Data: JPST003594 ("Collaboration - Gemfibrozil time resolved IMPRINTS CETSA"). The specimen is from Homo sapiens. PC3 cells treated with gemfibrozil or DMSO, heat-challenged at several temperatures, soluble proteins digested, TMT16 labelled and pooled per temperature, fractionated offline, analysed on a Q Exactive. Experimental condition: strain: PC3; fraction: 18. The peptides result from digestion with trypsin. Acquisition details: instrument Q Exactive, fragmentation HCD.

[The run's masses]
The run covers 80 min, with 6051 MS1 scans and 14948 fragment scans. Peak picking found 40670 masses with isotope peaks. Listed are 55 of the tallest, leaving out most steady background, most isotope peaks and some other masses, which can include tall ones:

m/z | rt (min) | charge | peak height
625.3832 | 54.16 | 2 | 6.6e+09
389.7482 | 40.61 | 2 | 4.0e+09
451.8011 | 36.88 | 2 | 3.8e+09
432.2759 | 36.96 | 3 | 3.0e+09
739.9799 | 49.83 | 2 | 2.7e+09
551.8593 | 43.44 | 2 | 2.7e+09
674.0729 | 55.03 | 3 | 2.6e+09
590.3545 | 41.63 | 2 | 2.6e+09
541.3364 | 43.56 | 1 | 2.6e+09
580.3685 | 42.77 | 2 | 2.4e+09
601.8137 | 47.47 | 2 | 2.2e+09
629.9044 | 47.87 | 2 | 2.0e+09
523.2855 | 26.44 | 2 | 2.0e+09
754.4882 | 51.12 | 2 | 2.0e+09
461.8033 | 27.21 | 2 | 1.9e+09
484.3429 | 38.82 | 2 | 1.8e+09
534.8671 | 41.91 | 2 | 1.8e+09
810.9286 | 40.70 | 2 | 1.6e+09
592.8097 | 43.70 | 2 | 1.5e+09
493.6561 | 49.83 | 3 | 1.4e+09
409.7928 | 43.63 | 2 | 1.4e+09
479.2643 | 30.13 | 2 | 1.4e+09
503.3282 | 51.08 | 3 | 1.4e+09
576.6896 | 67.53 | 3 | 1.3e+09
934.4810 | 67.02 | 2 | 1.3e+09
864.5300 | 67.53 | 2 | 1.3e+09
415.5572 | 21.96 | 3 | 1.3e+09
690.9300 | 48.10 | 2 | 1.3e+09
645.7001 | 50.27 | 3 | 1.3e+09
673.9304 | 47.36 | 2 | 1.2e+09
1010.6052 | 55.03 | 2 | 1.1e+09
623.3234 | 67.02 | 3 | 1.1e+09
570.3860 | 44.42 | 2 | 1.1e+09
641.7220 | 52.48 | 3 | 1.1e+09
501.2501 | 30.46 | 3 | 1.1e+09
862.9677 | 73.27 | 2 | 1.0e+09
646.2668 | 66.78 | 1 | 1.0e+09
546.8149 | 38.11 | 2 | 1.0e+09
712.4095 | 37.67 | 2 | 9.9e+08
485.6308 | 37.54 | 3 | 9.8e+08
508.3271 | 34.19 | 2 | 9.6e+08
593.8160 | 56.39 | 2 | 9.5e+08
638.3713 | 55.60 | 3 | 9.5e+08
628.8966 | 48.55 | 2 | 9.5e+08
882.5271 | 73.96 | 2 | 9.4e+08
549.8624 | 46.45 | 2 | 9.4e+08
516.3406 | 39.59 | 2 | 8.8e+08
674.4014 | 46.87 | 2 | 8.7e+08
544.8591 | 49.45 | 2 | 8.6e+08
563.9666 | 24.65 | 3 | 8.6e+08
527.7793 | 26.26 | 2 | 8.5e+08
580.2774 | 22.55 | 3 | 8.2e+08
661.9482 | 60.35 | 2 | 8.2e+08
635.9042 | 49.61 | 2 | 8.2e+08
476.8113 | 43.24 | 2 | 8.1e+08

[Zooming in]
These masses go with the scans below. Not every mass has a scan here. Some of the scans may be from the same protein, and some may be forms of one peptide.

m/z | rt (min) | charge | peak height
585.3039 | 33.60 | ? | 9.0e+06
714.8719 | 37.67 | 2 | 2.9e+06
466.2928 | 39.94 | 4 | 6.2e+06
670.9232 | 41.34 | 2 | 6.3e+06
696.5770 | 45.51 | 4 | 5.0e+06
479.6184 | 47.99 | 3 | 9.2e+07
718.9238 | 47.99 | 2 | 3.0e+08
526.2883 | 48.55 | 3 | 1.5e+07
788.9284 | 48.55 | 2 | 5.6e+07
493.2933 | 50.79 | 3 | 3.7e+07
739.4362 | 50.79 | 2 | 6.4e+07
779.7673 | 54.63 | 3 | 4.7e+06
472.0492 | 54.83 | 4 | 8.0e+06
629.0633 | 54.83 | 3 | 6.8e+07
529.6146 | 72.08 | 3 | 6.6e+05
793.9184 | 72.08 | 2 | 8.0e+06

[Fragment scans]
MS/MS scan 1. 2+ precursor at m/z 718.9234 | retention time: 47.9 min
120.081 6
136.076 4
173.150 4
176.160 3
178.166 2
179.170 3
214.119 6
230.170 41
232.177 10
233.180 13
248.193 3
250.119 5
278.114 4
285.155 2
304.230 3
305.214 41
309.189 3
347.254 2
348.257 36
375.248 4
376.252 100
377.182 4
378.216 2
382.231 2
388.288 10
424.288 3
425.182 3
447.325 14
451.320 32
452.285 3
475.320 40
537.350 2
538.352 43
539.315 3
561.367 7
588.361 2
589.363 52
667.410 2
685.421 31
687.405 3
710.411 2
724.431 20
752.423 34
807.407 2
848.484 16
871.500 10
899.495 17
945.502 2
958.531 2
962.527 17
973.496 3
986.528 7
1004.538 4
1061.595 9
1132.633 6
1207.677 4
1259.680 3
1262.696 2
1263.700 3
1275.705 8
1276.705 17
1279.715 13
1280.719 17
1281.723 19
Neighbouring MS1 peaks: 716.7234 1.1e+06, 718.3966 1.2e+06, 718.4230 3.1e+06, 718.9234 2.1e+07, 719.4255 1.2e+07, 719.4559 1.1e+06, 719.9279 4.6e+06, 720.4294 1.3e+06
Peaks accounted for:
y1	451.320
y2	538.352
y3	685.421
y4	848.484
y5	962.527
y6	1061.595
b1	376.252
b2	475.320
b3	589.363
b4	752.423
b5	899.495
b6	986.528
y3-H2O	667.410
y5-NH3	945.502
a1	348.257
a2	447.325
a3	561.367
a4	724.431
a5	871.500
a6	958.531
p-NH3²⁺	710.411
internal VN	214.119
internal NY-CO	250.119
internal NY	278.114
internal VNY	377.182
internal NYF	425.182
imm(F)	120.081
imm(Y)	136.076
tag ion	305.214
Peptide: (tmtpro)-AVNYFSK(tmtpro) (prob. 99%)
Source protein: Clathrin heavy chain 1 (CLTC, Q00610)

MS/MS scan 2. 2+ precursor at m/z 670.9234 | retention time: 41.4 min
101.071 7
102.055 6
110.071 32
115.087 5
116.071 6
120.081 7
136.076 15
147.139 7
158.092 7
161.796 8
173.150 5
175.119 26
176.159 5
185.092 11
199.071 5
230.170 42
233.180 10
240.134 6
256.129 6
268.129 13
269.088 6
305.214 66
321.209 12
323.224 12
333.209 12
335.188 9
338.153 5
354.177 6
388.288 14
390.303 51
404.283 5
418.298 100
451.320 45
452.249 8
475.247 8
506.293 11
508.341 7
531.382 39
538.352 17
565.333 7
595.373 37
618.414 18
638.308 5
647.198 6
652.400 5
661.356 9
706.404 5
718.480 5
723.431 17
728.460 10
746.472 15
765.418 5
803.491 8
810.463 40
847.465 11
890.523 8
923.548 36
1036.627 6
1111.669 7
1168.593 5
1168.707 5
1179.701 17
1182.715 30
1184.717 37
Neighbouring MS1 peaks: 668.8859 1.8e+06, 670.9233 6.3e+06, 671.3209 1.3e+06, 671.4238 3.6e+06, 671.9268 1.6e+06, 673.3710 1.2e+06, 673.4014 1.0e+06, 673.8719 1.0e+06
Peaks accounted for:
y1	451.320
y2	538.352
y3	595.373
y4	723.431
y5	810.463
y6	923.548
b1	418.298
b2	531.382
b3	618.414
b4	746.472
b5	803.491
b6	890.523
y4-NH3	706.404
b4-H2O	728.460
a1	390.303
a4	718.480
imm(Q)	101.071
tag ion	305.214
Peptide: (tmtpro)-ILSQGSK(tmtpro) (prob. 99%)
Source protein: General vesicular transport factor p115 (USO1, O60763)

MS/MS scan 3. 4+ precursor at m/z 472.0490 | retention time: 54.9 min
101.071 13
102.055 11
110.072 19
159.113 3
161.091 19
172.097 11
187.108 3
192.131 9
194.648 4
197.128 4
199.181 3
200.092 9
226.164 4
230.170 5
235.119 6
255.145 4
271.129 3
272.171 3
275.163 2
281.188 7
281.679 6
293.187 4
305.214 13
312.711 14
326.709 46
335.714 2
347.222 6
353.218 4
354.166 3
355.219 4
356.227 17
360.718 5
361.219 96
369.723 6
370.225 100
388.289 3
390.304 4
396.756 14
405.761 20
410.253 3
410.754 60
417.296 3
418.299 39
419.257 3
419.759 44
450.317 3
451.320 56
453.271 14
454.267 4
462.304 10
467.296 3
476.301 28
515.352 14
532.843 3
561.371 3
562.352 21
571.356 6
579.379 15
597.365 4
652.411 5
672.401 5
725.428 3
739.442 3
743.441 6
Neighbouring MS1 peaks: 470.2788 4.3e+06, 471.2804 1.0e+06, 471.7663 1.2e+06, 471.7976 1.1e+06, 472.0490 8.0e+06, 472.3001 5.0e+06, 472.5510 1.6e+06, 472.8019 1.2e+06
Peaks accounted for:
y1	451.320
y1²⁺	226.164
y2	579.379
b1	418.299
b2	515.352
b3	652.411
b3²⁺	326.709
b4	739.442
b4²⁺	370.225
b5²⁺	419.759
b6²⁺	476.301
b7²⁺	532.843
b8²⁺	597.365
y2-H2O	561.371
y2-NH3	562.352
y2-NH3²⁺	281.679
b4-H2O²⁺	361.219
b5-H2O²⁺	410.754
b6-H2O²⁺	467.296
a1	390.304
internal SV-CO	159.113
internal SV	187.108
internal PH	235.119
imm(Q)	101.071
imm(E)	102.055
imm(H)	110.072
tag ion	305.214
Peptide: (tmtpro)-LPHSVLLEIQK(tmtpro) (prob. 99%)
Source protein: Phosphoserine aminotransferase (PSAT1, Q9Y617)

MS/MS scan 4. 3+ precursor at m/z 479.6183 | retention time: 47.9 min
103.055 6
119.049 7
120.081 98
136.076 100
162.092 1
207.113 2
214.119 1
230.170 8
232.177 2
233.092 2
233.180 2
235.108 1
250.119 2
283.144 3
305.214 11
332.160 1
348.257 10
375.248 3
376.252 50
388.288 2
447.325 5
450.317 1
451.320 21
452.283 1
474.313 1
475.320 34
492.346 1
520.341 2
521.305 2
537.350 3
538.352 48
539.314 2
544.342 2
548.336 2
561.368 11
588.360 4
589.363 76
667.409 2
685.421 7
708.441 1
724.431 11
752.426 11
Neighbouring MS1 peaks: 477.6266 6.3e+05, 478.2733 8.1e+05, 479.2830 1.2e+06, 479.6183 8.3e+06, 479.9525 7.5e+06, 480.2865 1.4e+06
Same neutral mass as scan 1, in a different charge state and at about the same time. Recurring here: scan 1's b1, b2, b3, b4, y1, y2 and y3.
Peaks accounted for:
y1	451.320
y2	538.352
y3	685.421
b1	376.252
b2	475.320
b3	589.363
b4	752.426
y2-H2O	520.341
y3-H2O	667.409
a1	348.257
a2	447.325
a3	561.368
a4	724.431
internal FS-CO	207.113
internal VN	214.119
internal FS	235.108
imm(F)	120.081
imm(Y)	136.076
tag ion	305.214
Peptide: (tmtpro)-AVNYFSK(tmtpro) (prob. 99%)
Source protein: Clathrin heavy chain 1 (CLTC, Q00610)

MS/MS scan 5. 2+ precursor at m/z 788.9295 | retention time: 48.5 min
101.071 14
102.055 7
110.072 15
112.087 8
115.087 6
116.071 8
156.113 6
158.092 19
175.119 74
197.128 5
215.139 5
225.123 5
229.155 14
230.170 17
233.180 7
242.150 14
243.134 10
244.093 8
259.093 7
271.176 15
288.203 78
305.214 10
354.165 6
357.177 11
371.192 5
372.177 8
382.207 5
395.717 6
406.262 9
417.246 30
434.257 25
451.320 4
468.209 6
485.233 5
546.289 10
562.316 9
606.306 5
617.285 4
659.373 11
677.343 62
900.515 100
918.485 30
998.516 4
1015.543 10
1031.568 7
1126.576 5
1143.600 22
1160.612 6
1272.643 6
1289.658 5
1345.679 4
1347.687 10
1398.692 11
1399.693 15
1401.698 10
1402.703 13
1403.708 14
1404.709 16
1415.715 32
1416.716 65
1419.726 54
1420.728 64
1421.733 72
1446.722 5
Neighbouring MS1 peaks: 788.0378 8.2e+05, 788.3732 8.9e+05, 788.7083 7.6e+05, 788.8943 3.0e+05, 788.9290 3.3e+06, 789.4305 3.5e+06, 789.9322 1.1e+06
Peaks accounted for:
y1	175.119
y2	288.203
y3	417.246
y4	546.289
y5	659.373
y7	900.515
y8	1015.543
y9	1143.600
b1	434.257
b2	562.316
b3	677.343
b5	918.485
b6	1031.568
b7	1160.612
b8	1289.658
y1-NH3	158.092
y2-NH3	271.176
y8-NH3	998.516
y9-NH3	1126.576
a1	406.262
internal LE-CO	215.139
internal LE-H2O	225.123
internal LQ	242.150
internal LE	243.134
internal QD	244.093
internal EE	259.093
internal LEE-H2O	354.165
internal QDL	357.177
internal QLE	371.192
internal LEE	372.177
internal QDLQ	485.233
imm(Q)	101.071
imm(E)	102.055
imm(R-NH3)	112.087
tag ion	305.214
Peptide: (tmtpro)-EQDLQLEELR (prob. 99%)
Source protein: General vesicular transport factor p115 (USO1, O60763)

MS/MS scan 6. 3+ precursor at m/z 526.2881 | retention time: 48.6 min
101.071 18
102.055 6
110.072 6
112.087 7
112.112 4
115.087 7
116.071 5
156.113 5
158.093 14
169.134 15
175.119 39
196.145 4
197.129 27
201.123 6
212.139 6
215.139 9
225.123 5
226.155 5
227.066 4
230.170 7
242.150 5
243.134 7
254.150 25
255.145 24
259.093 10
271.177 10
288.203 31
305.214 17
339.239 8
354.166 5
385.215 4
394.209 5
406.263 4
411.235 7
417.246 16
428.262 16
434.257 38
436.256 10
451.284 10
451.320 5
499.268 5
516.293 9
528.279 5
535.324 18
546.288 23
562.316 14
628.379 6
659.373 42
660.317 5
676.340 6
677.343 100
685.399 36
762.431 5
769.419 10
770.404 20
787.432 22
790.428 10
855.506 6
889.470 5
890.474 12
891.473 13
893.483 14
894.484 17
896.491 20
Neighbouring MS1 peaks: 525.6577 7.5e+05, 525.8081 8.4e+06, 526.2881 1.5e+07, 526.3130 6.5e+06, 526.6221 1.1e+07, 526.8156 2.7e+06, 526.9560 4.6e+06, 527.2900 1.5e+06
The same neutral mass as scan 5, in a different charge state and at about the same time. Recurring here: that scan's b1, b2, b3, y1, y2, y3, y4 and y5.
Peaks accounted for:
y1	175.119
y2	288.203
y3	417.246
y4	546.288
y5	659.373
y6	787.432
b1	434.257
b2	562.316
b3	677.343
b4	790.428
y1-NH3	158.093
y2-NH3	271.177
y4-H2O	528.279
y6-H2O	769.419
y6-NH3	770.404
y6-H2O²⁺	385.215
y8-H2O²⁺	499.268
b3-NH3	660.317
a1	406.263
a4	762.431
internal LE-CO	215.139
internal LE-H2O	225.123
internal LQ	242.150
internal LE	243.134
internal EE	259.093
imm(Q)	101.071
imm(E)	102.055
imm(R-NH3)	112.087
tag ion	305.214
Peptide: (tmtpro)-EQDLQLEELR (prob. 99%)
Source protein: General vesicular transport factor p115 (USO1, O60763)

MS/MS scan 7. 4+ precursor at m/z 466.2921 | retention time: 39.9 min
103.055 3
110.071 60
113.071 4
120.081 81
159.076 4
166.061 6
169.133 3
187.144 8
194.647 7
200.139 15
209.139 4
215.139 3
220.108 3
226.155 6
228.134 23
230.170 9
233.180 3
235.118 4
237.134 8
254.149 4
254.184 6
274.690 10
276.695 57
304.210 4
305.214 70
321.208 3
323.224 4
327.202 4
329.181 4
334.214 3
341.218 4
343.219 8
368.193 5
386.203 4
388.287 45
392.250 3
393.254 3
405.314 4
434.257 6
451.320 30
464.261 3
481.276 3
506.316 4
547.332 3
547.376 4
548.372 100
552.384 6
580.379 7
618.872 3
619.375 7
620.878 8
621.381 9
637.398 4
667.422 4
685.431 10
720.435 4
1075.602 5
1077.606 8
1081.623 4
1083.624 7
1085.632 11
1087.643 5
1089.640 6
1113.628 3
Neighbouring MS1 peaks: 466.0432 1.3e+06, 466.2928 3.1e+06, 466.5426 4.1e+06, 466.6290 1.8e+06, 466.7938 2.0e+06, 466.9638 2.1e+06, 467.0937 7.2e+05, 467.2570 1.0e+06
Peaks accounted for:
y1	451.320
y2	548.372
y2²⁺	274.690
y3	685.431
y3²⁺	343.219
y6²⁺	506.316
b2	580.379
b3	637.398
y3-H2O	667.422
b4-H2O	720.435
a1	405.314
a2	552.384
internal GT	159.076
internal TI-CO	187.144
internal IN-CO	200.139
internal VH-CO	209.139
internal TI	215.139
internal IN	228.134
internal HP	235.118
internal VH	237.134
internal NIV	327.202
internal TIN	329.181
internal INI	341.218
internal GTIN	386.203
internal NIVH	464.261
imm(H)	110.071
imm(F)	120.081
tag ion	305.214
Peptide: K(tmtpro)FGTINIVHPK(tmtpro) (prob. 65%)
Source protein: Phosphoserine aminotransferase (PSAT1, Q9Y617), if the peptide is right

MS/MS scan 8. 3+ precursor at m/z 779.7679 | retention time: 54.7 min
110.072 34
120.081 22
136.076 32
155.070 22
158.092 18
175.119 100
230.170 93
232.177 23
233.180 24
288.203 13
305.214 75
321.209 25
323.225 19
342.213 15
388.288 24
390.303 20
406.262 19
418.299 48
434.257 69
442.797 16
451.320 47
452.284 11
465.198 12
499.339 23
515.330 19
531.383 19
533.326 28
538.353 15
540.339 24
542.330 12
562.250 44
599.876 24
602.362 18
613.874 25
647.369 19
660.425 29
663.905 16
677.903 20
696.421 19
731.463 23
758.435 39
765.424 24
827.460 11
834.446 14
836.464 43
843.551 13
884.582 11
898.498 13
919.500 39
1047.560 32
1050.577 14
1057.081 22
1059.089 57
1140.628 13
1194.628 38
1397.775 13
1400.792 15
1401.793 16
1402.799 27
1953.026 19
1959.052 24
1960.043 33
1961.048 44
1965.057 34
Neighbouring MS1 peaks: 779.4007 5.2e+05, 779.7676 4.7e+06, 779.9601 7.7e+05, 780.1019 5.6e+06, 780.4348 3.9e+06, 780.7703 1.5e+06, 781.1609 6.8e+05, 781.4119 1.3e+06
Peaks accounted for:
y1	175.119
y2	288.203
y4	515.330
y5	602.362
y6	765.424
y7	836.464
b1	434.257
b2	533.326
b3	647.369
b4²⁺	540.339
b5²⁺	613.874
b6²⁺	677.903
y1-NH3	158.092
y8-CH4SO	919.500
y9-CH4SO	1047.560
y10-CH4SO	1194.628
a1	406.262
p-CH4SO³⁺	758.435
imm(F)	120.081
imm(Y)	136.076
tag ion	305.214
Peptide: (tmtpro)-EVNK(tmtpro)FQM(ox)AYSNLLR (prob. 99%)
Source protein: Signal recognition particle 14 kDa protein (SRP14, P37108)

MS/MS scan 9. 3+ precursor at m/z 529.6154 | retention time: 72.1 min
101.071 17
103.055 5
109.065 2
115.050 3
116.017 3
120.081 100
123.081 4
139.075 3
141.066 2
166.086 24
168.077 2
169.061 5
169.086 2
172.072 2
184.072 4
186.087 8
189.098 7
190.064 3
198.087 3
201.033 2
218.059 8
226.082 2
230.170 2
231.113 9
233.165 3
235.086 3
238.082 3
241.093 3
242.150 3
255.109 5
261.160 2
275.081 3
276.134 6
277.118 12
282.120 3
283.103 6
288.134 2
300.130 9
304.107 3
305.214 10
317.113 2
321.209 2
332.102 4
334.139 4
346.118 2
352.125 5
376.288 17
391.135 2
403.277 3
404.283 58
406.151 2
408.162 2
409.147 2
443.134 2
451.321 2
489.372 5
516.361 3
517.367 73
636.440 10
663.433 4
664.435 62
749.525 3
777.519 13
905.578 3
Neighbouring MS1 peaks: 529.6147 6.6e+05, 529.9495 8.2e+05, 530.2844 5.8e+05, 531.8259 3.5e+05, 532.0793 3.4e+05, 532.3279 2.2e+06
Peaks accounted for:
y1	166.086
b1	404.283
b2	517.367
b3	664.435
b4	777.519
b5	905.578
y2-H2O	276.134
y2-NH3	277.118
y3-NH3	334.139
a1	376.288
a2	489.372
a3	636.440
a4	749.525
internal GG	115.050
internal GGG	172.072
internal QG	186.087
internal GC(cam)-CO	190.064
internal GC(cam)	218.059
internal IF-CO	233.165
internal LQ	242.150
internal IF	261.160
internal GGC(cam)	275.081
internal QGGG	300.130
internal GGGC(cam)	332.102
internal C(cam)GQ	346.118
imm(Q)	101.071
imm(F)	120.081
tag ion	305.214
Peptide: (tmtpro)-VIFLQGGGC(cam)GQF (prob. 99%)
Source protein: Phosphoserine aminotransferase (PSAT1, Q9Y617)

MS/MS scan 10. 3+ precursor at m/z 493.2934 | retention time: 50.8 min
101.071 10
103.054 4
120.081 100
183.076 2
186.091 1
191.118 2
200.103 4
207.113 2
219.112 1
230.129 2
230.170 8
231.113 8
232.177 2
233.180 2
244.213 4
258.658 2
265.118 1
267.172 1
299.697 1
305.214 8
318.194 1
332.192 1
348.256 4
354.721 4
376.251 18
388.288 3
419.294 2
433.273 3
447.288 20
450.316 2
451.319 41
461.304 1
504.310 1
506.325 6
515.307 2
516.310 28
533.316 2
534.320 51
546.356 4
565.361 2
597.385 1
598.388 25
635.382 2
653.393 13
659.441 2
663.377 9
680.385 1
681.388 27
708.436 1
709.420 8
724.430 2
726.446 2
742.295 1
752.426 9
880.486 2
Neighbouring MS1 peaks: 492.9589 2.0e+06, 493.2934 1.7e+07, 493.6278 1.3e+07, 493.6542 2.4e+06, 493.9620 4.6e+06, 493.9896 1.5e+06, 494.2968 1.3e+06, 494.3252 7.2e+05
Peaks accounted for:
y1	451.319
y2	598.388
y2²⁺	299.697
y3	726.446
b1	376.251
b2	447.288
b3	534.320
b4	681.388
b5	752.426
b6	880.486
y3-H2O	708.436
y3-NH3	709.420
b3-H2O	516.310
b4-H2O	663.377
a1	348.256
a2	419.294
a3	506.325
a4	653.393
a5	724.430
internal FA-CO	191.118
internal AQ	200.103
internal FA	219.112
imm(Q)	101.071
imm(F)	120.081
tag ion	305.214
Peptide: (tmtpro)-AASFAQFK(tmtpro) (prob. 99%)
Source protein: Clathrin heavy chain 1 (CLTC, Q00610)

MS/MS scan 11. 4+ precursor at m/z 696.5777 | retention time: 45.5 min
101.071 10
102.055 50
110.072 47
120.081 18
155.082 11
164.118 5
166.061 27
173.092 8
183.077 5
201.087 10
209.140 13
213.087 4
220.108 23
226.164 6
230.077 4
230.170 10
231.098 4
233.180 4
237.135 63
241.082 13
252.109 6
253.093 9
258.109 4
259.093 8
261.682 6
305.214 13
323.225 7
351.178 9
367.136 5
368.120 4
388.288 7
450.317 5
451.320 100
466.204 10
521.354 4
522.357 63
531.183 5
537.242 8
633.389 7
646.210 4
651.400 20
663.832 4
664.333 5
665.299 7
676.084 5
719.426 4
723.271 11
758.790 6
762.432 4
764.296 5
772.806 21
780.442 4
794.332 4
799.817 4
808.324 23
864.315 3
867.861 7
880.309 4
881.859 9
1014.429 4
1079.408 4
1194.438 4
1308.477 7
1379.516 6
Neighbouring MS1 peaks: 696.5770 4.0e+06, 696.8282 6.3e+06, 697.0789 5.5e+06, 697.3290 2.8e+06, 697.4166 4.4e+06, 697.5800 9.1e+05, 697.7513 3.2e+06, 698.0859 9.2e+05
Peaks accounted for:
y1	451.320
y1²⁺	226.164
y2	522.357
y2²⁺	261.682
y3	651.400
y4	780.442
b2	237.135
b3	351.178
b4	466.204
b5	537.242
b6	665.299
b9	1014.429
b13²⁺	772.806
b14²⁺	808.324
b15²⁺	881.859
y3-H2O	633.389
y4-H2O	762.432
b13-NH3²⁺	764.296
b14-NH3²⁺	799.817
a2	209.140
internal AE-CO	173.092
internal AE-H2O	183.077
internal AE	201.087
internal ND	230.077
internal EE-CO	231.098
internal EE-H2O	241.082
internal HN	252.109
internal DH	253.093
internal GAE	258.109
internal EE	259.093
internal HND	367.136
internal DHD	368.120
internal DYDH	531.183
imm(Q)	101.071
imm(E)	102.055
imm(H)	110.072
imm(F)	120.081
tag ion	305.214
Peptide: VHNDAQSFDYDHDAFLGAEEAK(tmtpro) (prob. 99%)
Source protein: Calumenin (CALU, O43852)

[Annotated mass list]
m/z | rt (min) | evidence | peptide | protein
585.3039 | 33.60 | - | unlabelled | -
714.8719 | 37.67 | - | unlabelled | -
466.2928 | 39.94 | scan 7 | K(tmtpro)FGTINIVHPK(tmtpro) (uncertain) | PSAT1, if the peptide is right
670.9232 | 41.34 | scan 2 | (tmtpro)-ILSQGSK(tmtpro) | USO1
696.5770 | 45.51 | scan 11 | VHNDAQSFDYDHDAFLGAEEAK(tmtpro) | CALU
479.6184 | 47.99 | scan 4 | (tmtpro)-AVNYFSK(tmtpro) | CLTC
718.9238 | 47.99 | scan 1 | (tmtpro)-AVNYFSK(tmtpro) | CLTC
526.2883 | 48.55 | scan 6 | (tmtpro)-EQDLQLEELR | USO1
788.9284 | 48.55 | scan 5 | (tmtpro)-EQDLQLEELR | USO1
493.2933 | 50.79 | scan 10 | (tmtpro)-AASFAQFK(tmtpro) | CLTC
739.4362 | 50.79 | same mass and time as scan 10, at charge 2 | (tmtpro)-AASFAQFK(tmtpro) | CLTC
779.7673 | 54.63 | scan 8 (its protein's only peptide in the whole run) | (tmtpro)-EVNK(tmtpro)FQM(ox)AYSNLLR | SRP14 (rests on one peptide)
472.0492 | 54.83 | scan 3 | (tmtpro)-LPHSVLLEIQK(tmtpro) | PSAT1
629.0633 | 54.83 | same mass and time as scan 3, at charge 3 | (tmtpro)-LPHSVLLEIQK(tmtpro) | PSAT1
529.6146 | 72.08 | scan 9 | (tmtpro)-VIFLQGGGC(cam)GQF | PSAT1
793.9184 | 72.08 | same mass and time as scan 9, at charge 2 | (tmtpro)-VIFLQGGGC(cam)GQF | PSAT1

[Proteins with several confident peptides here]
- Scans 1, 4 and 10: 2 peptides of Clathrin heavy chain 1 (CLTC, Q00610). These scans cover residues 198-205 and 1435-1441 of its 1675 residues.
- Scans 2, 5 and 6: 2 peptides of General vesicular transport factor p115 (USO1, O60763). These scans cover residues 481-487 and 661-670 of its 962 residues.
- Scans 3 and 9: 2 peptides of Phosphoserine aminotransferase (PSAT1, Q9Y617). These scans cover residues 17-27 and 72-83 of its 370 residues. Scan 7 may belong here too.